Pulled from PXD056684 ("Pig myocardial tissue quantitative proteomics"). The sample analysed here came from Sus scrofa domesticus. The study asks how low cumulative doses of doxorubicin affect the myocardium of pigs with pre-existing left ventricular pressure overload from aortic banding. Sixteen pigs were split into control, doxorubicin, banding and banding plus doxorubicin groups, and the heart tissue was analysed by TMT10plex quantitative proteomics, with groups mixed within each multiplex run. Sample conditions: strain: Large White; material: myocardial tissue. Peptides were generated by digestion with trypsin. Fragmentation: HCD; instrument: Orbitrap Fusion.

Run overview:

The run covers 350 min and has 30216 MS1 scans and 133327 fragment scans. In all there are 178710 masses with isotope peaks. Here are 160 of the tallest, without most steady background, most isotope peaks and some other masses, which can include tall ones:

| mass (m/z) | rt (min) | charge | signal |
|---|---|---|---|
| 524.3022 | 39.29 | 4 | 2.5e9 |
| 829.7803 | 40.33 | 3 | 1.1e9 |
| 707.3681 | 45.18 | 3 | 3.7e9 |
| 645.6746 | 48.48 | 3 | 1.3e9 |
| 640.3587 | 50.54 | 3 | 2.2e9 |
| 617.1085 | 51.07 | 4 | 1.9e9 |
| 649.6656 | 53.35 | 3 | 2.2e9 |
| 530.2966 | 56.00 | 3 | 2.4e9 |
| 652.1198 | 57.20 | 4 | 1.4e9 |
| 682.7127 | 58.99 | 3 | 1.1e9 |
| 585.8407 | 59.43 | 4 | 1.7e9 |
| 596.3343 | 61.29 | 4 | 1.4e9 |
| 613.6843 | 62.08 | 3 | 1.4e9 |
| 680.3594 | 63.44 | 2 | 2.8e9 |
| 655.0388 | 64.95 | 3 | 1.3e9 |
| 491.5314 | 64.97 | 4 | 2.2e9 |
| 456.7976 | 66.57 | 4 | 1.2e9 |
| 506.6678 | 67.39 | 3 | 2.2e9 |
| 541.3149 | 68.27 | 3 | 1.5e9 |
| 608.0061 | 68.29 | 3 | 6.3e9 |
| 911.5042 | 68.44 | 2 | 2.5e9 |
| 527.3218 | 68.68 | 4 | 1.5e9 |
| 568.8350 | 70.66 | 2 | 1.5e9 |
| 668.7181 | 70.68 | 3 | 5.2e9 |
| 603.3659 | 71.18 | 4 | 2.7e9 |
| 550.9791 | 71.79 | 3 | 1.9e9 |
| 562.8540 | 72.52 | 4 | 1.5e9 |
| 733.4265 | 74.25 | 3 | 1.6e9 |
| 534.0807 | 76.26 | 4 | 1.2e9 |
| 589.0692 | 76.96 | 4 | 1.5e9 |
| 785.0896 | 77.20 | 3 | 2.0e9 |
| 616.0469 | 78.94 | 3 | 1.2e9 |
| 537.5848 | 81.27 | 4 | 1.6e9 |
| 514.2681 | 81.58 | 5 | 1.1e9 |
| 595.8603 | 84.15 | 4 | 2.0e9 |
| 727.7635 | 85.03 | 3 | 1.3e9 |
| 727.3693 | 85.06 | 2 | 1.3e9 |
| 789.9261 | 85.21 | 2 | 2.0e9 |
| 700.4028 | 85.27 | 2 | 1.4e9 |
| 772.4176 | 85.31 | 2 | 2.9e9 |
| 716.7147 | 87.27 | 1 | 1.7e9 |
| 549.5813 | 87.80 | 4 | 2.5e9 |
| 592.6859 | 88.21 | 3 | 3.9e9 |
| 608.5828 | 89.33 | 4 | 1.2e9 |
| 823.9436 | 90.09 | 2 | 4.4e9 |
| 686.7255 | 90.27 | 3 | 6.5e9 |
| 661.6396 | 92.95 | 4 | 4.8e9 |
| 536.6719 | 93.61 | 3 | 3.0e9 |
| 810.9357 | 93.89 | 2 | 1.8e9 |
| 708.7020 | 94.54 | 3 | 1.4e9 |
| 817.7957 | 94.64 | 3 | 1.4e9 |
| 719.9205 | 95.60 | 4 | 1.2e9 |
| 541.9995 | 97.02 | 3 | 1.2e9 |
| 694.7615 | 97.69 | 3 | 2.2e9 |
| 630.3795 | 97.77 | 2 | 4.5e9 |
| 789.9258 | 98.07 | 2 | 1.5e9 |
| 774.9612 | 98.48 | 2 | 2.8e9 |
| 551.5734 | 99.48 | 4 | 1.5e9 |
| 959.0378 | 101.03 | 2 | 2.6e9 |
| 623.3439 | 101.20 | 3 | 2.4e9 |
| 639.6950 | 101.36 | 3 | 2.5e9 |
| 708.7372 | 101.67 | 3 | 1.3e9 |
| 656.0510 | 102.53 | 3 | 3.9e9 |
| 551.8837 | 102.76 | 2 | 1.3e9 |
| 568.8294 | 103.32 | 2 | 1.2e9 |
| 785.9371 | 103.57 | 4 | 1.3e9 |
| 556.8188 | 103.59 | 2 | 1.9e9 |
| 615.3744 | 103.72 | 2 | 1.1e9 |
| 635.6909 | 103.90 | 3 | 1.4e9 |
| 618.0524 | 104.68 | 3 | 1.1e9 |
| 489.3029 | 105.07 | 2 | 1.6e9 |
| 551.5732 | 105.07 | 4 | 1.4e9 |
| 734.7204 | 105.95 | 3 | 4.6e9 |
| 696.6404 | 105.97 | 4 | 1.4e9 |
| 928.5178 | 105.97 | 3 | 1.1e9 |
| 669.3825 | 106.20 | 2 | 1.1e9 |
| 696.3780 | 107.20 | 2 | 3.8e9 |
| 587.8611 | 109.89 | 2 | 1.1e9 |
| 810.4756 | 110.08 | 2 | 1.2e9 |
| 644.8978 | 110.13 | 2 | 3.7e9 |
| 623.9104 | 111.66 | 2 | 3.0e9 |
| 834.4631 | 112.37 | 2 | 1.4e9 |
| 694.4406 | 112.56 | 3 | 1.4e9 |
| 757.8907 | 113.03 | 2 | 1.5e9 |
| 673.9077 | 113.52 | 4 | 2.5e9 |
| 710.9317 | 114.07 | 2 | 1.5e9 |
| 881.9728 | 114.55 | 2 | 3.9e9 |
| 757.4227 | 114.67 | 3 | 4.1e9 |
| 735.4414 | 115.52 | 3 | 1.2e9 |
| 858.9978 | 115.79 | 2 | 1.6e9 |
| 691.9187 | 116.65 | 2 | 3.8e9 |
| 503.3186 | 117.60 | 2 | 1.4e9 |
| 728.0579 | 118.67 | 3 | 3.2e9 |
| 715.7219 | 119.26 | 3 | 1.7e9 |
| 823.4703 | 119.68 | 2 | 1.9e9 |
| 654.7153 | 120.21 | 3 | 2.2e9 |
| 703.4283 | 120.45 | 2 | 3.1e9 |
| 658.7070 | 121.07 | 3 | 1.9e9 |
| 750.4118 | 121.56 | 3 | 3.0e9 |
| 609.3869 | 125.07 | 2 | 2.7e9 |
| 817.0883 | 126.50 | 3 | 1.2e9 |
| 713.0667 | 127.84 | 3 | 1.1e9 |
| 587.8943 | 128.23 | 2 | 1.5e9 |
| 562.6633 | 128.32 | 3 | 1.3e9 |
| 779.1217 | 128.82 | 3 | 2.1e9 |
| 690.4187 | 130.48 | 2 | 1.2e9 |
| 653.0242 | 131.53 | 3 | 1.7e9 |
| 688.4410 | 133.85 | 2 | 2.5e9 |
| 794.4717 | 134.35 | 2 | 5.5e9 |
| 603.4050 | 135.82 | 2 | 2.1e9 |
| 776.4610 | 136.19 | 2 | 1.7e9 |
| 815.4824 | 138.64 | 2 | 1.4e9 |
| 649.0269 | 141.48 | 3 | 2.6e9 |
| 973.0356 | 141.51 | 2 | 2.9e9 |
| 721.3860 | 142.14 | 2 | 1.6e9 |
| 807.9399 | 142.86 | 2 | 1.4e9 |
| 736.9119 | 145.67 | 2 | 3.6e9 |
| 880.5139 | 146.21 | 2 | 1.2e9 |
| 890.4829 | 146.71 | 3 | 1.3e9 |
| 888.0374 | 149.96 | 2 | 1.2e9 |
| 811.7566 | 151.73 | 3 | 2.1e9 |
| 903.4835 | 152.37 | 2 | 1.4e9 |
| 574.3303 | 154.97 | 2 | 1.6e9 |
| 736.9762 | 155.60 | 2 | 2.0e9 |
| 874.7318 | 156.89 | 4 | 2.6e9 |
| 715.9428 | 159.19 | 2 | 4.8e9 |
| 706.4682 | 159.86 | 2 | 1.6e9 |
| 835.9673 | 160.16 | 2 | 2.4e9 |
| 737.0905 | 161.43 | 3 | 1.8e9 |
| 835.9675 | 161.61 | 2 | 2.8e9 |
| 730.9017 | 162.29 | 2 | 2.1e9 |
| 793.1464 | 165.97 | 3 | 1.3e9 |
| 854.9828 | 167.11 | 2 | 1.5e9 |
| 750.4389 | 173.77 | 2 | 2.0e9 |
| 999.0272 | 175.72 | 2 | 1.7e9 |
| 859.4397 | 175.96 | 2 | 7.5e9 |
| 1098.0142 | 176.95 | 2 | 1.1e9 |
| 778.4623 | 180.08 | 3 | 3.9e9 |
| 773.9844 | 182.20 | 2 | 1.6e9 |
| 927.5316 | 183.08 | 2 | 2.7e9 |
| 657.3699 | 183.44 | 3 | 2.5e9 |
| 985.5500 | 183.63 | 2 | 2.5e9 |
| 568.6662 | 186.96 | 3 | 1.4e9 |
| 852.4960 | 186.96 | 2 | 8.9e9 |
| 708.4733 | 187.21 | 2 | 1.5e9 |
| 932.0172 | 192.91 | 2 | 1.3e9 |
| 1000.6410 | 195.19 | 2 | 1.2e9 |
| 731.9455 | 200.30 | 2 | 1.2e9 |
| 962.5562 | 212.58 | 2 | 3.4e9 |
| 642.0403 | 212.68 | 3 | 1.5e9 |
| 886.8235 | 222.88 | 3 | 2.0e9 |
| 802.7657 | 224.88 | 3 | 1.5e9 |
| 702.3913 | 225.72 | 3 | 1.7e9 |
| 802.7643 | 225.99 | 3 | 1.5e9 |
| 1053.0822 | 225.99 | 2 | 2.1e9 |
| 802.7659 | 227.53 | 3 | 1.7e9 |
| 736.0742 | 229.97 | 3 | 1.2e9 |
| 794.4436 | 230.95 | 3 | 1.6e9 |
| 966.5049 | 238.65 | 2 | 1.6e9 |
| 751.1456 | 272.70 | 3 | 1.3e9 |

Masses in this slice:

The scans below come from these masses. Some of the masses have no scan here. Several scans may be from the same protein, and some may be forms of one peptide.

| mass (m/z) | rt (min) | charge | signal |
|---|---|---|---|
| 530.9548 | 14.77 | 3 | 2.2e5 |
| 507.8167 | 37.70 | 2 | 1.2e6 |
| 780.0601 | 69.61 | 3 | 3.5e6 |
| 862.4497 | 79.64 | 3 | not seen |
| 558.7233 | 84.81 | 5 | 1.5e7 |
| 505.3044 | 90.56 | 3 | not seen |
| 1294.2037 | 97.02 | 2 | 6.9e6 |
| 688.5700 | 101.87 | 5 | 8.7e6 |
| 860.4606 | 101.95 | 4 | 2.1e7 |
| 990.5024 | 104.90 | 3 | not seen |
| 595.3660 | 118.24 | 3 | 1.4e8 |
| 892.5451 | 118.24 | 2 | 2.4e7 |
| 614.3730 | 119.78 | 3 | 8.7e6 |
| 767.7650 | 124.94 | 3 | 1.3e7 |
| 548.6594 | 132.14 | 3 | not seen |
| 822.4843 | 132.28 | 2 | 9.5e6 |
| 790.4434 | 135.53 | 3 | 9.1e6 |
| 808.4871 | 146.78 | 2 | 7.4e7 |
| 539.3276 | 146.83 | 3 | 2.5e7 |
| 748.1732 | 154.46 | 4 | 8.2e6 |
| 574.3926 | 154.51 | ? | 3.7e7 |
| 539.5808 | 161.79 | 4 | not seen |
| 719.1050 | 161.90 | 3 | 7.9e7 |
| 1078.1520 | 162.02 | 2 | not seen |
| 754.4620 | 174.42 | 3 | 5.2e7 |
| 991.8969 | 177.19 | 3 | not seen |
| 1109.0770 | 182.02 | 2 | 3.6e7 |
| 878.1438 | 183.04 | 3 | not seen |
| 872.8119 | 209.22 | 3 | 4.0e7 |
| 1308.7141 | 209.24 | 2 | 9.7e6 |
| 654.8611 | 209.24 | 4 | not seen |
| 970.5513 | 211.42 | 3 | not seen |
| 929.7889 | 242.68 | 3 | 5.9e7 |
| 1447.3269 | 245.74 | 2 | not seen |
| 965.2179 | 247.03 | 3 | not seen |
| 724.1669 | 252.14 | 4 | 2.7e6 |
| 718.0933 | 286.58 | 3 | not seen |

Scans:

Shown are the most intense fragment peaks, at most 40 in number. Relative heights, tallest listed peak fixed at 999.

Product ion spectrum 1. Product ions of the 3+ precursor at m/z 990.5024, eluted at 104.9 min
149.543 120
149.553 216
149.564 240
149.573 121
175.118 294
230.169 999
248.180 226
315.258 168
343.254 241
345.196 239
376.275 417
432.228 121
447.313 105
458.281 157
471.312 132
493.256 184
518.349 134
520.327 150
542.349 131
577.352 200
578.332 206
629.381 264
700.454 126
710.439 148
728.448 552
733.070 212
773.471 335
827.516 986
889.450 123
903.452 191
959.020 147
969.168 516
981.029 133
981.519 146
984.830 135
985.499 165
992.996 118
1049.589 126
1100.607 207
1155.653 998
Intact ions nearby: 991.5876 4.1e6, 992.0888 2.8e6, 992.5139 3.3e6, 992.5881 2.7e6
Candidate sequences:
1) (tmt)-DIFAM(ox)DDK(tmt)SENEPIENEAAK(tmt) [90%]
Source protein: Succinate--CoA ligase [GDP-forming] subunit beta, mitochondrial (SUCLG2, P53590)
Assignments: 230.17 is intact tag; 345.20 is b1; 376.28 is y1; 447.31 is y2; 458.28 is b2; 518.35 is y3; 577.35 is a3; 629.38 is y4-H2O; 959.02 is y13 2+; 969.17 is prec-CH4SO 3+; 984.83 is prec-NH3 3+; 1100.61 is y8

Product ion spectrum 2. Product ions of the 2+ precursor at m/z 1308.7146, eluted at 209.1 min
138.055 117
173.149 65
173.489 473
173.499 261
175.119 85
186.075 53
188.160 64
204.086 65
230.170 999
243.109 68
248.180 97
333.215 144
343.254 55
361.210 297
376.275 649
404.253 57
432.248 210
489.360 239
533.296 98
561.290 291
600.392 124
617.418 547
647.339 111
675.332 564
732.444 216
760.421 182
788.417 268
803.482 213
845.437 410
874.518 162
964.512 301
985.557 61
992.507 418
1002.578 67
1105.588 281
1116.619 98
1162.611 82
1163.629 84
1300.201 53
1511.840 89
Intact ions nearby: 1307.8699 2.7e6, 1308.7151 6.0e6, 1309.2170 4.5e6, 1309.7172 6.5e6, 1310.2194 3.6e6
Candidate sequences:
1) (tmt)-MAENLGFLGPLQNQAADQIK(tmt) [99%]
Source protein: Succinate--CoA ligase [GDP-forming] subunit beta, mitochondrial (SUCLG2, P53590)
Assignments: 230.17 is intact tag; 243.11 is int. QN; 333.22 is a1; 361.21 is b1; 376.28 is y1; 404.25 is a2; 432.25 is b2; 489.36 is y2; 533.30 is a3; 561.29 is b3; 600.39 is y3-NH3; 617.42 is y3; 647.34 is a4; 675.33 is b4; 732.44 is y4; 760.42 is a5; 788.42 is b5; 803.48 is y5; 845.44 is b6; 874.52 is y6; 964.51 is a7; 985.56 is y7-NH3; 992.51 is b7; 1002.58 is y7; 1105.59 is b8; 1116.62 is y8; 1162.61 is b9; 1300.20 is prec-NH3 2+; 1511.84 is y12

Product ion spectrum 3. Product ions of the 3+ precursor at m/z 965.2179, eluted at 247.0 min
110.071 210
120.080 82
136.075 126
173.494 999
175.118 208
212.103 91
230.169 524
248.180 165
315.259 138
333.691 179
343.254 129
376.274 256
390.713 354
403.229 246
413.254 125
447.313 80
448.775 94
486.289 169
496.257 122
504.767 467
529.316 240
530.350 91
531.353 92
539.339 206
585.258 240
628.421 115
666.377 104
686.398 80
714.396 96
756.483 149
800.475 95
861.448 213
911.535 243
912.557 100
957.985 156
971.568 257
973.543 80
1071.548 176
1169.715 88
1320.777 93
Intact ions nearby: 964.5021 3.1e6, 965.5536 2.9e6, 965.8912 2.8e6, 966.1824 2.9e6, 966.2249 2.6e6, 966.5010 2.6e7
Candidate sequences:
1) (tmt)-ITALQSAGVVVSMSPAQLGTTIYK(tmt) [90%]
Source protein: Succinate--CoA ligase [ADP/GDP-forming] subunit alpha, mitochondrial (SUCLG1, O19069)
Assignments: 136.08 is imm(Y); 230.17 is intact tag; 315.26 is a1; 343.25 is b1; 376.27 is y1; 539.34 is y2; 628.42 is b4; 756.48 is b5; 911.54 is y6; 971.57 is b8; 1169.72 is b10; 1320.78 is y10

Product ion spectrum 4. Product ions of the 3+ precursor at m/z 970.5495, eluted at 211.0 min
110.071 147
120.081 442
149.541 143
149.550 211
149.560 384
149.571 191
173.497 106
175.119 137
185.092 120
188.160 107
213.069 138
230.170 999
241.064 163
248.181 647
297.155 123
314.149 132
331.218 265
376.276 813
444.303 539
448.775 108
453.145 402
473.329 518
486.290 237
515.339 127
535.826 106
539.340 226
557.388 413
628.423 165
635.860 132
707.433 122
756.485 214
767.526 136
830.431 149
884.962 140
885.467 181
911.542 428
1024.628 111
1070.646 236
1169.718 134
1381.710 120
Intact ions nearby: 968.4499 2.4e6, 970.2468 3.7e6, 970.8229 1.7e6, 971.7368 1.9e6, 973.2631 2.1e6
Compared with scan 3, this peptide measures about 15.99 Da heavier. Shared peaks include scan 3's b4, b5, b10, y1, y2 and y6.
Candidate sequences:
1) (tmt)-ITALQSAGVVVSM(ox)SPAQLGTTIYK(tmt) [90%]
Source protein: Succinate--CoA ligase [ADP/GDP-forming] subunit alpha, mitochondrial (SUCLG1, O19069)
Assignments: 230.17 is intact tag; 297.16 is int. PAQ; 376.28 is y1; 444.30 is b2; 515.34 is b3; 539.34 is y2; 628.42 is b4; 756.49 is b5; 911.54 is y6; 1024.63 is y7; 1070.65 is b9; 1169.72 is b10

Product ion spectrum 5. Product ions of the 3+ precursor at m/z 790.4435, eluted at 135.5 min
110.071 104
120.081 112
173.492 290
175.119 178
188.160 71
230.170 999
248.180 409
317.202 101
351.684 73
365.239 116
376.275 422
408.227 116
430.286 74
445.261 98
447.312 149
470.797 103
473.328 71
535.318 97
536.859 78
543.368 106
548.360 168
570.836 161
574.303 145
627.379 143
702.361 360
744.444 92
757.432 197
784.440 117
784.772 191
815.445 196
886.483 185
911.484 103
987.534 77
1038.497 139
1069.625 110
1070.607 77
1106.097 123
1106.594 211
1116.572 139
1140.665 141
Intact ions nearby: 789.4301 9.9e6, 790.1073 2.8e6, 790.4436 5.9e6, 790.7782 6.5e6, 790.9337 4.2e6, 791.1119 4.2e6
Candidate sequences:
1) (tmt)-QTNEIRGIHMGREEIK(tmt) [60%]
Source protein: RNA-directed DNA polymerase (A0A8D1HWW5), if the peptide is right
Assignments: 110.07 is imm(H); 230.17 is intact tag; 376.28 is y1; 702.36 is b4; 784.44 is prec-H2O 3+; 784.77 is prec-NH3 3+; 815.45 is b5

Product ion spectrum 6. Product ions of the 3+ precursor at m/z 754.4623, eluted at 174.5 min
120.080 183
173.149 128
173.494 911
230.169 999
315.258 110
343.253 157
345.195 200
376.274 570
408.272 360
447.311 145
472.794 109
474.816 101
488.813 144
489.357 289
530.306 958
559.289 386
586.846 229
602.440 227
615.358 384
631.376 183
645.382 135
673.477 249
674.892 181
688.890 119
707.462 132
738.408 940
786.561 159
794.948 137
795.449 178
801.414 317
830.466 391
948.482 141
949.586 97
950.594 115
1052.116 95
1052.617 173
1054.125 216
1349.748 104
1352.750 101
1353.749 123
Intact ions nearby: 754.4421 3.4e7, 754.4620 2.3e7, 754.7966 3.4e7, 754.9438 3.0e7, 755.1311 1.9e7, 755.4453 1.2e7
Candidate sequences:
1) (tmt)-LFK(tmt)EPSEADIALLK(tmt) [99%]
Source protein: Plasminogen (PLG, P06867)
Assignments: 120.08 is imm(F); 230.17 is intact tag; 315.26 is a1; 343.25 is b1; 376.27 is y1; 488.81 is b4 2+; 489.36 is y2; 602.44 is y3; 645.38 is b7 2+; 673.48 is y4; 738.41 is b9 2+; 786.56 is y5; 794.95 is b10 2+; 795.45 is b10 2+ isotope; 830.47 is b11 2+

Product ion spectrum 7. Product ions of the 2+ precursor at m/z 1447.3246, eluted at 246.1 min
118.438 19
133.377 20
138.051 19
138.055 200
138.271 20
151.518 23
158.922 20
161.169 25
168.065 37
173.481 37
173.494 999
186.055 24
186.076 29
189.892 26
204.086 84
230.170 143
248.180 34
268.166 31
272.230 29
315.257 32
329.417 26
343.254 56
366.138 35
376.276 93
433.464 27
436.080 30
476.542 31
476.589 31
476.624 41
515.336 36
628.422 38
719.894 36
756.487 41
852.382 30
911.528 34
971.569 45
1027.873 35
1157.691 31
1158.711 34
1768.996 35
The same neutral mass as scan 3, in a different charge state. The peaks in common include scan 3's b1, b4, b5, b8, y1 and y6.
Candidate sequences:
1) (tmt)-ITALQSAGVVVSMSPAQLGTTIYK(tmt) [90%]
Source protein: Succinate--CoA ligase [ADP/GDP-forming] subunit alpha, mitochondrial (SUCLG1, O19069)
Assignments: 230.17 is intact tag; 315.26 is a1; 343.25 is b1; 376.28 is y1; 515.34 is b3; 628.42 is b4; 756.49 is b5; 911.53 is y6; 971.57 is b8

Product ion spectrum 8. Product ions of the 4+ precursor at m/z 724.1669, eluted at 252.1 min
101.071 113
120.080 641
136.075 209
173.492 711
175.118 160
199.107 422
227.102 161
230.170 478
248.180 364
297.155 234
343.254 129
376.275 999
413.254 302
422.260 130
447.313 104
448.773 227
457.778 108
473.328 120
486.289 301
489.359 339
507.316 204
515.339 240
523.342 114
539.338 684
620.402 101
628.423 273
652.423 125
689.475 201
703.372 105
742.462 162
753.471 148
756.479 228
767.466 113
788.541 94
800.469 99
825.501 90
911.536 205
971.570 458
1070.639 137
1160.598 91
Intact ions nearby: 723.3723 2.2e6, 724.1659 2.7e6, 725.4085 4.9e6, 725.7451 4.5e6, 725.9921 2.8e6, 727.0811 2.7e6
Same neutral mass as scan 7, at another charge, but 6 min later. Recurring here: that scan's b1, b3, b4, b5, b8, y1 and y6.
Candidate sequences:
1) (tmt)-ITALQSAGVVVSMSPAQLGTTIYK(tmt) [90%]
Source protein: Succinate--CoA ligase [ADP/GDP-forming] subunit alpha, mitochondrial (SUCLG1, O19069)
Assignments: 101.07 is imm(Q); 136.08 is imm(Y); 230.17 is intact tag; 297.16 is int. PAQ; 343.25 is b1; 376.28 is y1; 515.34 is b3; 539.34 is y2; 628.42 is b4; 652.42 is y3; 753.47 is y4; 756.48 is b5; 825.50 is b6-H2O; 911.54 is y6; 971.57 is b8; 1070.64 is b9

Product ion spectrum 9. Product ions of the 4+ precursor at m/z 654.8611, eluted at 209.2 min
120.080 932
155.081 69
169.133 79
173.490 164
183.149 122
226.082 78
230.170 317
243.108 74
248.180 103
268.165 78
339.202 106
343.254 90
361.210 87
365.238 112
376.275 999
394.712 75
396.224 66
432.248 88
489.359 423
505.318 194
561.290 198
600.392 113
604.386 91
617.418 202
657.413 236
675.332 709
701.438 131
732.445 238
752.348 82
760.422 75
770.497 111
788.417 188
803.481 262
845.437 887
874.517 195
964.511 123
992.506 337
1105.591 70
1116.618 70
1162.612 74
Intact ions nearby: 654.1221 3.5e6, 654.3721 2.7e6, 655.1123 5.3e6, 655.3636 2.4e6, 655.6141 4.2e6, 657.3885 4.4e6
The same neutral mass as scan 2, at another charge and at about the same time. Recurring here: that scan's b9, y1, y2, y3, y4, y5, y6 and y8.
Candidate sequences:
1) (tmt)-MAENLGFLGPLQNQAADQIK(tmt) [99%]
Source protein: Succinate--CoA ligase [GDP-forming] subunit beta, mitochondrial (SUCLG2, P53590)
Assignments: 120.08 is imm(F); 155.08 is int. GP; 230.17 is intact tag; 243.11 is int. QN; 268.17 is int. LGP; 339.20 is int. PLQ; 361.21 is b1; 376.28 is y1; 396.22 is int. GPLQ; 432.25 is b2; 489.36 is y2; 561.29 is b3; 600.39 is y3-NH3; 617.42 is y3; 675.33 is b4; 732.45 is y4; 760.42 is a5; 788.42 is b5; 803.48 is y5; 845.44 is b6; 874.52 is y6; 964.51 is a7; 992.51 is b7; 1105.59 is b8; 1116.62 is y8; 1162.61 is b9

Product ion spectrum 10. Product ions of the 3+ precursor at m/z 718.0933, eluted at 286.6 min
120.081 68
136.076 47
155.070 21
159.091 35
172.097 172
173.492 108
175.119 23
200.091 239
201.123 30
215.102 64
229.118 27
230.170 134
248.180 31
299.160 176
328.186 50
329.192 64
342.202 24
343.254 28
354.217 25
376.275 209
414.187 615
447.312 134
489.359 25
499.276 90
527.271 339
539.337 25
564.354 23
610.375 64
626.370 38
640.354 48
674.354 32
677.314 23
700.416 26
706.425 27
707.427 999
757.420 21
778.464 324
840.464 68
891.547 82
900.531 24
Candidate sequences: none found

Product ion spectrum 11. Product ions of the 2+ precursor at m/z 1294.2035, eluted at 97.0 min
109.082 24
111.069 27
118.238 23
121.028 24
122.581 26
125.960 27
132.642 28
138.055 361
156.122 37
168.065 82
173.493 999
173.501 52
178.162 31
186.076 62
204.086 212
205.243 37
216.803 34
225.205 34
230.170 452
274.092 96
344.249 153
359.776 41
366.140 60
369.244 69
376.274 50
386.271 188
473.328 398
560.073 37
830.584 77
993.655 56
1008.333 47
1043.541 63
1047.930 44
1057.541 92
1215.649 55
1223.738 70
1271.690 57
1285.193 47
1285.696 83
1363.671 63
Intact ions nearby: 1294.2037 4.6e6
Candidate sequences: unidentified

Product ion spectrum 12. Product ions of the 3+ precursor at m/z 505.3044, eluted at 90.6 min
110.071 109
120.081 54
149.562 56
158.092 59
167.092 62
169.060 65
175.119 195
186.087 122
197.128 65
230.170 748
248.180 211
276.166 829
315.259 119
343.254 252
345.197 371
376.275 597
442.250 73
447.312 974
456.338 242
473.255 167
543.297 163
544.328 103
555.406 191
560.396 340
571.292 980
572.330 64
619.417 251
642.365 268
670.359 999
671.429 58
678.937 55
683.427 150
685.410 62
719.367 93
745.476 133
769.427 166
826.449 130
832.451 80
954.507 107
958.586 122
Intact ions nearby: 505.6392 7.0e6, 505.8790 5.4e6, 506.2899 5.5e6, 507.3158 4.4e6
Candidate sequences:
1) (tmt)-DPEVVGQLAK(tmt) [99%]
Source protein: Succinate--CoA ligase [GDP-forming] subunit beta, mitochondrial (SUCLG2, P53590)
Assignments: 158.09 is int. GQ-CO; 186.09 is int. GQ; 230.17 is intact tag; 345.20 is b1; 376.28 is y1; 442.25 is b2; 447.31 is y2; 543.30 is a3; 560.40 is y3; 571.29 is b3; 642.37 is a4; 670.36 is b4; 671.43 is y4-NH3; 745.48 is y5; 769.43 is b5; 826.45 is b6; 954.51 is b7

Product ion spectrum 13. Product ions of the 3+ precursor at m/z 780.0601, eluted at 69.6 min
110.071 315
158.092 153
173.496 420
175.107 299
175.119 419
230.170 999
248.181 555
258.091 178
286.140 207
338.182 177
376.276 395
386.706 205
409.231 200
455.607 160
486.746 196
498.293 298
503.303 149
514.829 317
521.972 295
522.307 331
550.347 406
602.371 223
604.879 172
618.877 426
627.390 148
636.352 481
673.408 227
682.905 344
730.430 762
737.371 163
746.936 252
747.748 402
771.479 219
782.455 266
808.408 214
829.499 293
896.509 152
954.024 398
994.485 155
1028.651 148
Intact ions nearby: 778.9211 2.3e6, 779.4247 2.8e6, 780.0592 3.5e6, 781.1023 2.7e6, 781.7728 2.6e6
Candidate sequences:
1) (tmt)-ATTVAGVPC(cam)QEWAAQEPHR via the M+1 peak [99%]
Source protein: Plasminogen (PLG, P06867)
Assignments: 110.07 is imm(H); 158.09 is y1-NH3; 175.12 is y1; 230.17 is intact tag; 409.23 is y3; 503.30 is b3; 602.37 is b4; 673.41 is b5; 730.43 is b6; 737.37 is y6; 808.41 is y7; 829.50 is b7; 994.49 is y8

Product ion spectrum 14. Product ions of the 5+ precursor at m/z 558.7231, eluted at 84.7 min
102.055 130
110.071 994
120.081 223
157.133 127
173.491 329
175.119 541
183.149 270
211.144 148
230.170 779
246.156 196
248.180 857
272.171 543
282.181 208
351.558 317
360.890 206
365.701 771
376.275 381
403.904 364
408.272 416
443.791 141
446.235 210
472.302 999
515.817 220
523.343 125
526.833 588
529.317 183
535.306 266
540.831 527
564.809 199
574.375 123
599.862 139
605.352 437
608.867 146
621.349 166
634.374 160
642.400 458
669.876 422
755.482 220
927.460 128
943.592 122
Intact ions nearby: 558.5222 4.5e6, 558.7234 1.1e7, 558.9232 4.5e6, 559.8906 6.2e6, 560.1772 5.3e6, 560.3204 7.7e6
Candidate sequences:
1) (tmt)-K(tmt)LDAGHELQPLAIVDQRPSSR via the M+1 peak [99%]
Source protein: Gap junction alpha-1 protein (GJA1, Q29101)
Assignments: 102.06 is imm(E); 110.07 is imm(H); 175.12 is y1; 183.15 is int. PL-CO; 211.14 is int. PL; 230.17 is intact tag; 282.18 is int. PLA; 360.89 is b6 3+; 365.70 is y6 2+; 403.90 is b7 3+; 408.27 is b3 2+; 443.79 is b4 2+; 446.24 is y4; 472.30 is b5 2+; 540.83 is b6 2+; 564.81 is y10 2+; 605.35 is b7 2+; 621.35 is y11 2+; 669.88 is y12 2+; 927.46 is y8-NH3; 943.59 is b5

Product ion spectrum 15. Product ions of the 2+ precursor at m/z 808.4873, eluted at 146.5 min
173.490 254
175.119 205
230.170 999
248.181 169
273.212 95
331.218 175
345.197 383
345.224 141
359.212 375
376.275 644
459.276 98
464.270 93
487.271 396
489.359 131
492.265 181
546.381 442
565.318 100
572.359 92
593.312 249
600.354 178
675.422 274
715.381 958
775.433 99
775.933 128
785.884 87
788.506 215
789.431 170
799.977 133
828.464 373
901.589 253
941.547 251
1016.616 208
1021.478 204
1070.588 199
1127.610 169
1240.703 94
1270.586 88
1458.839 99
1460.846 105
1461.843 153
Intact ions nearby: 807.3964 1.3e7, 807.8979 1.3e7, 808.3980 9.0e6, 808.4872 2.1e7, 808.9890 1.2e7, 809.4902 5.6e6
Candidate sequences:
1) (tmt)-EQIDIIEGIK(tmt) [99%]
Source protein: Succinate--CoA ligase [GDP-forming] subunit beta, mitochondrial (SUCLG2, P53590)
Assignments: 230.17 is intact tag; 331.22 is a1; 359.21 is b1; 376.28 is y1; 459.28 is a2; 487.27 is b2; 489.36 is y2; 546.38 is y3; 572.36 is a3; 600.35 is b3; 675.42 is y4; 715.38 is b4; 788.51 is y5; 799.98 is prec-NH3 2+; 828.46 is b5; 901.59 is y6; 941.55 is b6; 1016.62 is y7; 1070.59 is b7; 1127.61 is b8; 1240.70 is b9

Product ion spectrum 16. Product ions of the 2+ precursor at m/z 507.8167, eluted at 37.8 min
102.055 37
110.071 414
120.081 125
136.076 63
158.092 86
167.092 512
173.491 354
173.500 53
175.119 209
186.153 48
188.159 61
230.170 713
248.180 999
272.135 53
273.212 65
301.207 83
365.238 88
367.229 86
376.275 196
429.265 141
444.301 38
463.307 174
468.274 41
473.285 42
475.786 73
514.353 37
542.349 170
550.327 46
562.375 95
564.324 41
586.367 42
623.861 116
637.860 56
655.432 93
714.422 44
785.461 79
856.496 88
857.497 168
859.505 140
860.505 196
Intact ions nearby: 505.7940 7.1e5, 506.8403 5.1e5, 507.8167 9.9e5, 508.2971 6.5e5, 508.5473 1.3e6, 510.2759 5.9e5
Candidate sequences:
1) (tmt)-AQILAGGR [99%]
Source protein: Succinate--CoA ligase [GDP-forming] subunit beta, mitochondrial (SUCLG2, P53590)
Assignments: 158.09 is y1-NH3; 175.12 is y1; 230.17 is intact tag; 272.14 is y3-NH3; 273.21 is a1; 301.21 is b1; 429.27 is b2; 473.29 is y5; 514.35 is a3; 542.35 is b3; 586.37 is y6; 655.43 is b4; 714.42 is y7

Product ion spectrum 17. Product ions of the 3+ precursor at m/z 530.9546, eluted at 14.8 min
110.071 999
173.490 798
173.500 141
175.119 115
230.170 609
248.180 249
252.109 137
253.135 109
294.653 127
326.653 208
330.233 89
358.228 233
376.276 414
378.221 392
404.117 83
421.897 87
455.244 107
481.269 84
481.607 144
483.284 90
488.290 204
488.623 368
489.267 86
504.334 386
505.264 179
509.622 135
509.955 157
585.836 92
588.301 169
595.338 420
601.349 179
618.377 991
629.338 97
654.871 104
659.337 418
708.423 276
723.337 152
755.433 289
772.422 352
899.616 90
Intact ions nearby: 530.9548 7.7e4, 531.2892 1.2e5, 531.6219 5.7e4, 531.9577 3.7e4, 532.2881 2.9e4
Candidate sequences:
1) (tmt)-QM(ox)M(ox)AIHNQK(tmt) [99%]
Source protein: ATP synthase subunit a (ATP6, A7Y308)
Assignments: 110.07 is imm(H); 230.17 is intact tag; 252.11 is int. HN; 330.23 is a1; 358.23 is b1; 376.28 is y1; 378.22 is y4 2+; 504.33 is y2; 505.26 is b2; 509.62 is prec-CH4SO 3+; 509.96 is prec-CH4SO 3+ isotope; 588.30 is b3-CH4SO; 601.35 is y3-NH3; 618.38 is y3; 659.34 is b4-CH4SO; 723.34 is b4; 755.43 is y4; 772.42 is b5-CH4SO

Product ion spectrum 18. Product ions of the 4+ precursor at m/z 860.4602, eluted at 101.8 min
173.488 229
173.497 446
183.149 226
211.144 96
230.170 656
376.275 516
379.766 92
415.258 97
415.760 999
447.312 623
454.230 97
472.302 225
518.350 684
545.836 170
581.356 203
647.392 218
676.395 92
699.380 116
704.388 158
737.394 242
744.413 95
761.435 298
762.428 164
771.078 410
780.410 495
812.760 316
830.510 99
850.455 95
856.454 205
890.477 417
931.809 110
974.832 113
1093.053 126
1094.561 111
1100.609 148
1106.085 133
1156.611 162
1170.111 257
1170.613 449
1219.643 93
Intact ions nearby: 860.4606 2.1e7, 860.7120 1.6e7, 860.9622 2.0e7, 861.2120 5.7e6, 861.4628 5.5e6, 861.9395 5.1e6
Compared with scan 1, the neutral mass is about 469.33 Da heavier. Shared peaks include that scan's y1, y2, y3 and y8.
Candidate sequences:
1) (tmt)-QK(tmt)DIFAMDDK(tmt)SENEPIENEAAK(tmt) [99%]
Source protein: Succinate--CoA ligase [GDP-forming] subunit beta, mitochondrial (SUCLG2, P53590)
Assignments: 183.15 is int. PI-CO; 211.14 is int. PI; 230.17 is intact tag; 376.28 is y1; 415.76 is b3 2+; 447.31 is y2; 454.23 is int. NEPI; 472.30 is b4 2+; 518.35 is y3; 545.84 is b5 2+; 581.36 is b6 2+; 647.39 is y4; 699.38 is b12 3+; 704.39 is b8 2+; 737.39 is b13 3+; 744.41 is y5-NH3; 761.44 is y5; 780.41 is b14 3+; 812.76 is b15 3+; 830.51 is b3; 850.46 is b16 3+; 890.48 is y6; 1100.61 is y8; 1170.11 is b14 2+; 1170.61 is b14 2+ isotope

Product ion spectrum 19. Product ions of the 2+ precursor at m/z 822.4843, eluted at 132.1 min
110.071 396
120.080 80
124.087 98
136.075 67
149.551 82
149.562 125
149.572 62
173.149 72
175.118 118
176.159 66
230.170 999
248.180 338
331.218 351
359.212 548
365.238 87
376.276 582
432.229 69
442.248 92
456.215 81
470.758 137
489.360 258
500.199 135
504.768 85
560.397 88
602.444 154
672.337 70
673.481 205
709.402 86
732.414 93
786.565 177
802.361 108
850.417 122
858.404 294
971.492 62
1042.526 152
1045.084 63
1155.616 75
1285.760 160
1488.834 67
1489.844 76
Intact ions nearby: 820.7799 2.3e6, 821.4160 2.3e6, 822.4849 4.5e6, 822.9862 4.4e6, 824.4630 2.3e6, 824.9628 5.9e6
Compared with scan 6, the neutral mass is about 617.41 Da lighter. The peaks in common include scan 6's y1, y2, y3, y4 and y5.
Candidate sequences:
1) (tmt)-EPSEADIALLK(tmt) [99%]
Source protein: Plasminogen (PLG, P06867)
Assignments: 230.17 is intact tag; 331.22 is a1; 359.21 is b1; 376.28 is y1; 489.36 is y2; 500.20 is int. PSEAD; 602.44 is y3; 672.34 is b4; 673.48 is y4; 786.57 is y5; 858.40 is b6; 971.49 is b7; 1042.53 is b8; 1155.62 is b9; 1285.76 is y10

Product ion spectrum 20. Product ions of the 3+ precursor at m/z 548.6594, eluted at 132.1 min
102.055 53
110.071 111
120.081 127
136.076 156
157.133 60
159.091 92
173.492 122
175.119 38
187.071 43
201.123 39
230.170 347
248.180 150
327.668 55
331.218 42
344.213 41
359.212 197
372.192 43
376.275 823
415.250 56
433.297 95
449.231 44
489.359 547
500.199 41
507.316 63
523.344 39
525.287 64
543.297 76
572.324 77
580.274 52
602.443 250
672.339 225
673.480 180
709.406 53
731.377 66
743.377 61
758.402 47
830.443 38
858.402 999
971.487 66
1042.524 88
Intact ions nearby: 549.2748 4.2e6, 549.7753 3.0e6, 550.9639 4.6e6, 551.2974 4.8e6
Same neutral mass as scan 19, at another charge and at about the same time. The peaks in common include that scan's b4, b6, b7, b8, y1, y2, y3 and y4.
Candidate sequences:
1) (tmt)-EPSEADIALLK(tmt) [99%]
Source protein: Plasminogen (PLG, P06867)
Assignments: 102.06 is imm(E); 187.07 is int. AD; 230.17 is intact tag; 331.22 is a1; 359.21 is b1; 376.28 is y1; 489.36 is y2; 500.20 is int. PSEAD; 525.29 is b3-H2O; 543.30 is b3; 602.44 is y3; 672.34 is b4; 673.48 is y4; 743.38 is b5; 858.40 is b6; 971.49 is b7; 1042.52 is b8

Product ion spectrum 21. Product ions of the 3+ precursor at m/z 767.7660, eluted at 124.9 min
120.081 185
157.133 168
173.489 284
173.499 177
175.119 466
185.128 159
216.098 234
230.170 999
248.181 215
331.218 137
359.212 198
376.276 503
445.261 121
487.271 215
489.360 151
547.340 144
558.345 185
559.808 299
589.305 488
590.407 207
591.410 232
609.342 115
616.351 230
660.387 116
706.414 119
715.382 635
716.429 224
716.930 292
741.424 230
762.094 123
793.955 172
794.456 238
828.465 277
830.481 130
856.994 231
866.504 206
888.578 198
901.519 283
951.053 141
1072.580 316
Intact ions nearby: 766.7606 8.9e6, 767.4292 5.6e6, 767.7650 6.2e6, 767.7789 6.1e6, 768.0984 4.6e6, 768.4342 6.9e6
Relative to scan 15, this peptide measures about 685.32 Da heavier. The peaks in common include that scan's b1, b2, b4 and b5.
Candidate sequences:
1) (tmt)-EQIDIIEGIK(tmt)DSQAQR [90%]
Source protein: Succinate--CoA ligase [GDP-forming] subunit beta, mitochondrial (SUCLG2, P53590)
Assignments: 175.12 is y1; 230.17 is intact tag; 331.22 is a1; 359.21 is b1; 487.27 is b2; 589.31 is y5; 616.35 is y9 2+; 715.38 is b4; 762.09 is prec-NH3 3+; 793.96 is y12 2+; 794.46 is y12 2+ isotope; 828.47 is b5; 856.99 is b11 2+

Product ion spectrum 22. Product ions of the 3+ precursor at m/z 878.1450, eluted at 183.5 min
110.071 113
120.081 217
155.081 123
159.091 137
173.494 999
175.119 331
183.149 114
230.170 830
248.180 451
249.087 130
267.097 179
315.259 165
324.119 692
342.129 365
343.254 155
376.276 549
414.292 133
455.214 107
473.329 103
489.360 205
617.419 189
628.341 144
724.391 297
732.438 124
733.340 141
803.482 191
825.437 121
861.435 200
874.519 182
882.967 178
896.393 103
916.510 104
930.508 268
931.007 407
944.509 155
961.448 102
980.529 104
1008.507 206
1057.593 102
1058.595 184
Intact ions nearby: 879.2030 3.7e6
Compared with scan 9, this peptide measures about 16.00 Da heavier. The peaks in common include scan 9's y1, y2, y3, y5 and y6. Shifted by that mass: scan 9's b6 to 861.44, b7 to 1008.51.
Candidate sequences:
1) (tmt)-M(ox)AENLGFLGPLQNQAADQIK(tmt) [90%]
Source protein: Succinate--CoA ligase [GDP-forming] subunit beta, mitochondrial (SUCLG2, P53590)
Assignments: 120.08 is imm(F); 230.17 is intact tag; 376.28 is y1; 489.36 is y2; 617.42 is y3; 803.48 is y5; 861.44 is b6; 874.52 is y6; 944.51 is b7-CH4SO; 1008.51 is b7; 1057.59 is b8-CH4SO

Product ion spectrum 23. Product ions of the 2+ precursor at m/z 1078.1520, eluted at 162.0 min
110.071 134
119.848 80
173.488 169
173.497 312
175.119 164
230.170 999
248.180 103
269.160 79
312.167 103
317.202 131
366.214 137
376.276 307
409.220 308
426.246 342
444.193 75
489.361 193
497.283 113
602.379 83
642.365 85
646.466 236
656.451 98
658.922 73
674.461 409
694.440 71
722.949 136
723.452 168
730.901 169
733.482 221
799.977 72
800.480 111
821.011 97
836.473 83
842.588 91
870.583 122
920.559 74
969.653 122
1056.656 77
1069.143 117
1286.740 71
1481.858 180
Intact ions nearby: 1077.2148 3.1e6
Candidate sequences:
1) (tmt)-SK(tmt)PVVSFIAGLTAPPGR [99%]
Source protein: Succinate--CoA ligase [ADP/GDP-forming] subunit alpha, mitochondrial (SUCLG1, O19069)
Assignments: 175.12 is y1; 230.17 is intact tag; 312.17 is y3-NH3; 317.20 is b1; 409.22 is y4-NH3; 426.25 is y4; 497.28 is y5; 646.47 is a2; 656.45 is b2-H2O; 658.92 is b8 2+; 674.46 is b2; 694.44 is b9 2+; 722.95 is b10 2+; 723.45 is b10 2+ isotope; 821.01 is b12-H2O 2+; 842.59 is a4; 870.58 is b4; 969.65 is b5; 1069.14 is prec-H2O 2+; 1481.86 is y15

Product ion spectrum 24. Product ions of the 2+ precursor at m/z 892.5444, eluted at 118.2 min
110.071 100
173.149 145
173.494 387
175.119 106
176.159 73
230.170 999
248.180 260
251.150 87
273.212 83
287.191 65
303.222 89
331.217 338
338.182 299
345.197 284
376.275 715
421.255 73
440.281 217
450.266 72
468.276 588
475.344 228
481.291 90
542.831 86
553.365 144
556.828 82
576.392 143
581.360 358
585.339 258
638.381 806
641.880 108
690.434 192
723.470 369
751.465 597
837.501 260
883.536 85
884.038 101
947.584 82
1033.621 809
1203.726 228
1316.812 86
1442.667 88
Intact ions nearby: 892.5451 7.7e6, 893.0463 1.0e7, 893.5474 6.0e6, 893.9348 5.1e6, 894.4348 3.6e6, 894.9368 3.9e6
Candidate sequences:
1) (tmt)-THLGLPVFNTVK(tmt) [99%]
Source protein: Succinate--CoA ligase [ADP/GDP-forming] subunit alpha, mitochondrial (SUCLG1, O19069)
Assignments: 110.07 is imm(H); 230.17 is intact tag; 251.15 is int. HL; 303.22 is a1; 331.22 is b1; 376.28 is y1; 421.26 is int. HLGL; 440.28 is a2; 450.27 is b2-H2O; 468.28 is b2; 475.34 is y2; 553.37 is a3; 576.39 is y3; 581.36 is b3; 638.38 is b4; 690.43 is y4; 723.47 is a5; 751.47 is b5; 837.50 is y5; 883.54 is prec-H2O 2+; 884.04 is prec-NH3 2+; 947.58 is b7; 1033.62 is y7; 1203.73 is y9; 1316.81 is y10

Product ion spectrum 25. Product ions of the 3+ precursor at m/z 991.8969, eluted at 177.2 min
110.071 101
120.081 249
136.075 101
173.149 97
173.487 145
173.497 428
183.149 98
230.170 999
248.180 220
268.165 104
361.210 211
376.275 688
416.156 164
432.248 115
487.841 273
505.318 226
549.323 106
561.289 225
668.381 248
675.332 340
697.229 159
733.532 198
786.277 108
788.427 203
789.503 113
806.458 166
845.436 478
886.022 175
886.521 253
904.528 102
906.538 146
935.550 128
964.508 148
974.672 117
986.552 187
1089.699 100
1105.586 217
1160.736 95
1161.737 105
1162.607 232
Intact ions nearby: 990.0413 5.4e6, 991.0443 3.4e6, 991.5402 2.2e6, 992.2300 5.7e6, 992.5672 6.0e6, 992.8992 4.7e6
Compared with scan 9, the neutral mass is about 357.25 Da heavier. Shared peaks include scan 9's b1, b2, b3, b4, b6, b8, b9 and y1. Shifted by that mass: scan 9's y3 to 974.67 (y4 here), y4 to 1089.70 (y5 here), y5 to 1160.74 (y6 here).
Candidate sequences:
1) (tmt)-MAENLGFLGPLQNQAADQIK(tmt)K(tmt) [99%]
Source protein: Succinate--CoA ligase [GDP-forming] subunit beta, mitochondrial (SUCLG2, P53590)
Assignments: 120.08 is imm(F); 230.17 is intact tag; 268.17 is int. LGP; 361.21 is b1; 376.28 is y1; 432.25 is b2; 487.84 is y4 2+; 561.29 is b3; 675.33 is b4; 733.53 is y2; 845.44 is b6; 906.54 is y12 2+; 974.67 is y4; 1089.70 is y5; 1105.59 is b8; 1160.74 is y6; 1161.74 is y6 isotope; 1162.61 is b9

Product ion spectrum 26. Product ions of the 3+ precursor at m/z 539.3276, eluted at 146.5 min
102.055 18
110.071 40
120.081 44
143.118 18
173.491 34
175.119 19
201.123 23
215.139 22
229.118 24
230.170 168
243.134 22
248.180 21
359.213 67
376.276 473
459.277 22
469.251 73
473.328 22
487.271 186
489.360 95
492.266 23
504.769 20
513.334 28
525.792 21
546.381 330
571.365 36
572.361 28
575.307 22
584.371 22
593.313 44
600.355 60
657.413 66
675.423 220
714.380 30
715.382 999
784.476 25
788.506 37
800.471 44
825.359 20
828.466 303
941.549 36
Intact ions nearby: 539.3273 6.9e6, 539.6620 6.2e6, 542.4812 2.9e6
Same neutral mass as scan 15, at another charge and at about the same time. The peaks in common include that scan's b4, b5, b6, y1, y2, y3, y4 and y5.
Candidate sequences:
1) (tmt)-EQIDIIEGIK(tmt) [99%]
Source protein: Succinate--CoA ligase [GDP-forming] subunit beta, mitochondrial (SUCLG2, P53590)
Assignments: 102.06 is imm(E); 201.12 is int. ID-CO; 215.14 is int. IE-CO; 229.12 is int. ID; 230.17 is intact tag; 243.13 is int. IE; 359.21 is b1; 376.28 is y1; 459.28 is a2; 487.27 is b2; 489.36 is y2; 546.38 is y3; 572.36 is a3; 600.36 is b3; 657.41 is y4-H2O; 675.42 is y4; 715.38 is b4; 788.51 is y5; 800.47 is a5; 828.47 is b5; 941.55 is b6

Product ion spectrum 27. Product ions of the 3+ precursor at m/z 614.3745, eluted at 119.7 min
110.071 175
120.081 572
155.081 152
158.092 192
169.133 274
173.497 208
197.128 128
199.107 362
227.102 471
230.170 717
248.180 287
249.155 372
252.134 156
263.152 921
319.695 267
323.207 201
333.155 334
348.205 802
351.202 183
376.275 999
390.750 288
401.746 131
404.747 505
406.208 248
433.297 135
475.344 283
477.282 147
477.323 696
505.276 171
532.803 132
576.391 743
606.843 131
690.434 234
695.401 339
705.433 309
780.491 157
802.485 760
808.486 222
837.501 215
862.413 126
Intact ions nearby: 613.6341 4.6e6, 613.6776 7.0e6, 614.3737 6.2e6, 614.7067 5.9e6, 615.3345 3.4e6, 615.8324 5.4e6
Relative to scan 24, this peptide measures about 57.03 Da heavier. The peaks in common include that scan's y1, y2, y3, y4 and y5. Moved by the same mass: scan 24's b4 to 695.40, b5 to 808.49.
Candidate sequences:
1) (tmt)-TH(cam)LGLPVFNTVK(tmt) [75%]
Source protein: Succinate--CoA ligase [ADP/GDP-forming] subunit alpha, mitochondrial (SUCLG1, O19069), if the peptide is right
Assignments: 110.07 is imm(H); 120.08 is imm(F); 169.13 is int. PV-CO; 197.13 is int. PV; 230.17 is intact tag; 263.15 is b2 2+; 319.70 is b3 2+; 348.21 is b4 2+; 376.28 is y1; 404.75 is b5 2+; 475.34 is y2; 576.39 is y3; 690.43 is y4; 695.40 is b4; 780.49 is a5; 808.49 is b5; 837.50 is y5

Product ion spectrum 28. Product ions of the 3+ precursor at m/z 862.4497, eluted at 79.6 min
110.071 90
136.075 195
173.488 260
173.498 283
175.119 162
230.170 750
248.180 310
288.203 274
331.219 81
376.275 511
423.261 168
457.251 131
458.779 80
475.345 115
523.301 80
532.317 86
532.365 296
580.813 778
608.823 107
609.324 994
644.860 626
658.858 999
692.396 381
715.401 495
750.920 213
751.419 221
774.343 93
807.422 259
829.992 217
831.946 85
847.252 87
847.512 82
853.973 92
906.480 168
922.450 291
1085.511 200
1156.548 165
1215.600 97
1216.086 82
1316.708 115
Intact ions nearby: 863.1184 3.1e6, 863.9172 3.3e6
Candidate sequences:
1) (tmt)-EK(tmt)EAEDGVIAYDDC(cam)GVK(tmt) [99%]
Source protein: Cold shock domain-containing protein E1 (CSDE1, A0A8D0PLX0)
Assignments: 136.08 is imm(Y); 230.17 is intact tag; 331.22 is a1; 376.28 is y1; 423.26 is b3 2+; 458.78 is b4 2+; 475.35 is y2; 523.30 is b5 2+; 532.37 is y3; 580.81 is b6 2+; 609.32 is b7 2+; 658.86 is b8 2+; 692.40 is y4; 715.40 is b9 2+; 750.92 is b10 2+; 751.42 is b10 2+ isotope; 807.42 is y5; 922.45 is y6; 1085.51 is y7; 1156.55 is y8; 1316.71 is b8

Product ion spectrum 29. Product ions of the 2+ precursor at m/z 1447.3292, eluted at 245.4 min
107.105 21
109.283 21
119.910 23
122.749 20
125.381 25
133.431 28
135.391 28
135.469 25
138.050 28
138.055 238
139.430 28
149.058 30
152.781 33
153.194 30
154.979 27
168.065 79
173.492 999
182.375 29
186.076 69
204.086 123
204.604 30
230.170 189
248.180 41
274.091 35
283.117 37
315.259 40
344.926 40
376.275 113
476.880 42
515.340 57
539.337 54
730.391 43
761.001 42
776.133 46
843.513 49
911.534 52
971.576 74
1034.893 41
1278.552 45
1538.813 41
The same neutral mass as scan 8, at another charge, but 7 min earlier. The peaks in common include that scan's b3, b8, y1, y2 and y6.
Candidate sequences:
1) (tmt)-ITALQSAGVVVSMSPAQLGTTIYK(tmt) [90%]
Source protein: Succinate--CoA ligase [ADP/GDP-forming] subunit alpha, mitochondrial (SUCLG1, O19069)
Assignments: 230.17 is intact tag; 315.26 is a1; 376.28 is y1; 515.34 is b3; 539.34 is y2; 843.51 is b6; 911.53 is y6; 971.58 is b8

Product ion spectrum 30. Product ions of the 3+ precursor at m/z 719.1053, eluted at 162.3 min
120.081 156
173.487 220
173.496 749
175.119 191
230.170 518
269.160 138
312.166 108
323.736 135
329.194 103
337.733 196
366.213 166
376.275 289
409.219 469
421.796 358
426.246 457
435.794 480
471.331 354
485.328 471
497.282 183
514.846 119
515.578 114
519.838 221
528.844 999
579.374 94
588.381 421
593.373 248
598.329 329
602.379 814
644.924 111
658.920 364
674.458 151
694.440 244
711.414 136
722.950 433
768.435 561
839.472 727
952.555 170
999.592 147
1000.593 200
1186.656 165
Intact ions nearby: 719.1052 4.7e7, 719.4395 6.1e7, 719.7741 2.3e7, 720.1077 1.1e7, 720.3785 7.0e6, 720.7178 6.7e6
Same neutral mass as scan 23, at another charge and at about the same time. Recurring here: scan 23's b2, b8 2+, b9 2+, b10 2+, y1, y4 and y5.
Candidate sequences:
1) (tmt)-SK(tmt)PVVSFIAGLTAPPGR [99%]
Source protein: Succinate--CoA ligase [ADP/GDP-forming] subunit alpha, mitochondrial (SUCLG1, O19069)
Assignments: 120.08 is imm(F); 175.12 is y1; 230.17 is intact tag; 312.17 is y3-NH3; 329.19 is y3; 337.73 is b2 2+; 409.22 is y4-NH3; 426.25 is y4; 435.79 is b4 2+; 485.33 is b5 2+; 497.28 is y5; 519.84 is b6-H2O 2+; 528.84 is b6 2+; 593.37 is b7-H2O 2+; 598.33 is y6; 602.38 is b7 2+; 658.92 is b8 2+; 674.46 is b2; 694.44 is b9 2+; 711.41 is y7; 722.95 is b10 2+; 768.44 is y8; 839.47 is y9; 952.56 is y10; 1186.66 is y12

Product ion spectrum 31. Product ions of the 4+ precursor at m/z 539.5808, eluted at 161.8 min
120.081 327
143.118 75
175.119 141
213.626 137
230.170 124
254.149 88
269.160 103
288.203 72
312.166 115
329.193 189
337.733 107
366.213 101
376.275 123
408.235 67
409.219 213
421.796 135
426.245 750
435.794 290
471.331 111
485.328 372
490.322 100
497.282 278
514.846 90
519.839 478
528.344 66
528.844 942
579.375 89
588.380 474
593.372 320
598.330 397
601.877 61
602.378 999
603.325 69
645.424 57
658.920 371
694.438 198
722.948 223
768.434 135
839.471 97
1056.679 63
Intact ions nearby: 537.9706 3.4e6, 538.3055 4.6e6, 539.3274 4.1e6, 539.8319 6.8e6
The same neutral mass as scan 30, in a different charge state. Shared peaks include that scan's b10 2+, y1, y3, y4, y5, y6, y8 and y9.
Candidate sequences:
1) (tmt)-SK(tmt)PVVSFIAGLTAPPGR [99%]
Source protein: Succinate--CoA ligase [ADP/GDP-forming] subunit alpha, mitochondrial (SUCLG1, O19069)
Assignments: 120.08 is imm(F); 175.12 is y1; 213.63 is y4 2+; 230.17 is intact tag; 312.17 is y3-NH3; 329.19 is y3; 337.73 is b2 2+; 408.24 is y4-H2O; 409.22 is y4-NH3; 426.25 is y4; 435.79 is b4 2+; 485.33 is b5 2+; 497.28 is y5; 519.84 is b6-H2O 2+; 528.84 is b6 2+; 593.37 is b7-H2O 2+; 598.33 is y6; 602.38 is b7 2+; 658.92 is b8 2+; 694.44 is b9 2+; 722.95 is b10 2+; 768.43 is y8; 839.47 is y9; 1056.68 is b6

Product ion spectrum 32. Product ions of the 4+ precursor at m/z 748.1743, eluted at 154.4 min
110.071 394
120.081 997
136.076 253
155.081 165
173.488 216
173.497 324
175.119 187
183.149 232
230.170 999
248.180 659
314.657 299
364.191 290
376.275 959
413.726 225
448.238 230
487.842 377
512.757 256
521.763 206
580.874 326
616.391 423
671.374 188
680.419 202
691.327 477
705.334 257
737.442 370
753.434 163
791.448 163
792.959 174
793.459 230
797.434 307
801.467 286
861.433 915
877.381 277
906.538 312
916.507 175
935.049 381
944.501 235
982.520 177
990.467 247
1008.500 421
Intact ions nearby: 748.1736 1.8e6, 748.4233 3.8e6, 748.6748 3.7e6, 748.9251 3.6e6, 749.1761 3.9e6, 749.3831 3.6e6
Compared with scan 25, the neutral mass is about 16.00 Da heavier. Recurring here: that scan's y1, y4 2+ and y12 2+. Moved by the same mass: that scan's b2 to 448.24, b4 to 691.33, b6 to 861.43.
Candidate sequences:
1) (tmt)-M(ox)AENLGFLGPLQNQAADQIK(tmt)K(tmt) [99%]
Source protein: Succinate--CoA ligase [GDP-forming] subunit beta, mitochondrial (SUCLG2, P53590)
Assignments: 120.08 is imm(F); 155.08 is int. GP; 230.17 is intact tag; 376.28 is y1; 448.24 is b2; 487.84 is y4 2+; 580.87 is y6 2+; 616.39 is y7 2+; 680.42 is y8 2+; 691.33 is b4; 737.44 is y9 2+; 792.96 is y10-NH3 2+; 793.46 is y10-NH3 2+ isotope; 797.43 is b6-CH4SO; 801.47 is y10 2+; 861.43 is b6; 906.54 is y12 2+; 935.05 is y13 2+; 944.50 is b7-CH4SO; 1008.50 is b7

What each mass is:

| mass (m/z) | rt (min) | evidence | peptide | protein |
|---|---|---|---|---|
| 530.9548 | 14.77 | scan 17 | (tmt)-QM(ox)M(ox)AIHNQK(tmt) | ATP6 |
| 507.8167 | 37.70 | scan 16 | (tmt)-AQILAGGR | SUCLG2 |
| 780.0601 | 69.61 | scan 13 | (tmt)-ATTVAGVPC(cam)QEWAAQEPHR via the M+1 peak | PLG |
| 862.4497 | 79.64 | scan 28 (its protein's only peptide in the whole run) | (tmt)-EK(tmt)EAEDGVIAYDDC(cam)GVK(tmt) | CSDE1 (rests on one peptide) |
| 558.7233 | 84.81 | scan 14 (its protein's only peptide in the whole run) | (tmt)-K(tmt)LDAGHELQPLAIVDQRPSSR via the M+1 peak | GJA1 (rests on one peptide) |
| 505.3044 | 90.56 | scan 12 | (tmt)-DPEVVGQLAK(tmt) | SUCLG2 |
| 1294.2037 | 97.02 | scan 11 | unknown | - |
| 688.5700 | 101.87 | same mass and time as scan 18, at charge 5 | (tmt)-QK(tmt)DIFAMDDK(tmt)SENEPIENEAAK(tmt) | SUCLG2 |
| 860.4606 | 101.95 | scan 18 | (tmt)-QK(tmt)DIFAMDDK(tmt)SENEPIENEAAK(tmt) | SUCLG2 |
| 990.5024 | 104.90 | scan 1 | (tmt)-DIFAM(ox)DDK(tmt)SENEPIENEAAK(tmt) | SUCLG2 |
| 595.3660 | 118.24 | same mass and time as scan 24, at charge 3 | (tmt)-THLGLPVFNTVK(tmt) | SUCLG1 |
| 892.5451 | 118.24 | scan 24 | (tmt)-THLGLPVFNTVK(tmt) | SUCLG1 |
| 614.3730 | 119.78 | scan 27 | (tmt)-TH(cam)LGLPVFNTVK(tmt) (uncertain) | SUCLG1, if the peptide is right |
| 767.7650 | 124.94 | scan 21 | (tmt)-EQIDIIEGIK(tmt)DSQAQR | SUCLG2 |
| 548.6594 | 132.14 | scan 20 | (tmt)-EPSEADIALLK(tmt) | PLG |
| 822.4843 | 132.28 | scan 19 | (tmt)-EPSEADIALLK(tmt) | PLG |
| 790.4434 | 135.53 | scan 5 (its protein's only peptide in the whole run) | (tmt)-QTNEIRGIHMGREEIK(tmt) (uncertain) | RNA-directed DNA polymerase (A0A8D1HWW5), if the peptide is right (rests on one peptide) |
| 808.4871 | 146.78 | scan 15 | (tmt)-EQIDIIEGIK(tmt) | SUCLG2 |
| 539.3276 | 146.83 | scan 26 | (tmt)-EQIDIIEGIK(tmt) | SUCLG2 |
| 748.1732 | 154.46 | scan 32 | (tmt)-M(ox)AENLGFLGPLQNQAADQIK(tmt)K(tmt) | SUCLG2 |
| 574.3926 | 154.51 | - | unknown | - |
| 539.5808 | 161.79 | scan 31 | (tmt)-SK(tmt)PVVSFIAGLTAPPGR | SUCLG1 |
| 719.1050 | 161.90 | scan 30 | (tmt)-SK(tmt)PVVSFIAGLTAPPGR | SUCLG1 |
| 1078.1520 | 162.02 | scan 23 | (tmt)-SK(tmt)PVVSFIAGLTAPPGR | SUCLG1 |
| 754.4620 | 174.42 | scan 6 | (tmt)-LFK(tmt)EPSEADIALLK(tmt) | PLG |
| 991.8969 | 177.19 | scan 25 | (tmt)-MAENLGFLGPLQNQAADQIK(tmt)K(tmt) | SUCLG2 |
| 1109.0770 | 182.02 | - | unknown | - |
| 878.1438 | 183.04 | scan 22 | (tmt)-M(ox)AENLGFLGPLQNQAADQIK(tmt) | SUCLG2 |
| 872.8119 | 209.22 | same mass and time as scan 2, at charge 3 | (tmt)-MAENLGFLGPLQNQAADQIK(tmt) | SUCLG2 |
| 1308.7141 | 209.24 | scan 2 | (tmt)-MAENLGFLGPLQNQAADQIK(tmt) | SUCLG2 |
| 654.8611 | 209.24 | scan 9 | (tmt)-MAENLGFLGPLQNQAADQIK(tmt) | SUCLG2 |
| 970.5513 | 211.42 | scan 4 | (tmt)-ITALQSAGVVVSM(ox)SPAQLGTTIYK(tmt) | SUCLG1 |
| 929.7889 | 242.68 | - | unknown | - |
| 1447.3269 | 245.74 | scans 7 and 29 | (tmt)-ITALQSAGVVVSMSPAQLGTTIYK(tmt) | SUCLG1 |
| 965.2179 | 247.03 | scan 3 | (tmt)-ITALQSAGVVVSMSPAQLGTTIYK(tmt) | SUCLG1 |
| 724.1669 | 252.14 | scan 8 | (tmt)-ITALQSAGVVVSMSPAQLGTTIYK(tmt) | SUCLG1 |
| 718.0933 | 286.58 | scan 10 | unknown | - |

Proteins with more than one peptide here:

- Scans 1, 2, 9, 12, 15, 16, 18, 21, 22, 25, 26 and 32: 8 peptides of Succinate--CoA ligase [GDP-forming] subunit beta, mitochondrial (SUCLG2, P53590). These scans cover residues 85-92, 110-119, 192-228 and 271-292 of its 433 residues.
- Scans 3, 4, 7, 8, 23, 24, 29, 30 and 31: 3 peptides of Succinate--CoA ligase [ADP/GDP-forming] subunit alpha, mitochondrial (SUCLG1, O19069). These scans cover residues 94-105, 279-295 and 315-338 of its 346 residues. Scan 27 may belong here too.
- Scans 6, 13, 19 and 20: 3 peptides of Plasminogen (PLG, P06867). These scans cover residues 493-511 and 656-669 of its 809 residues.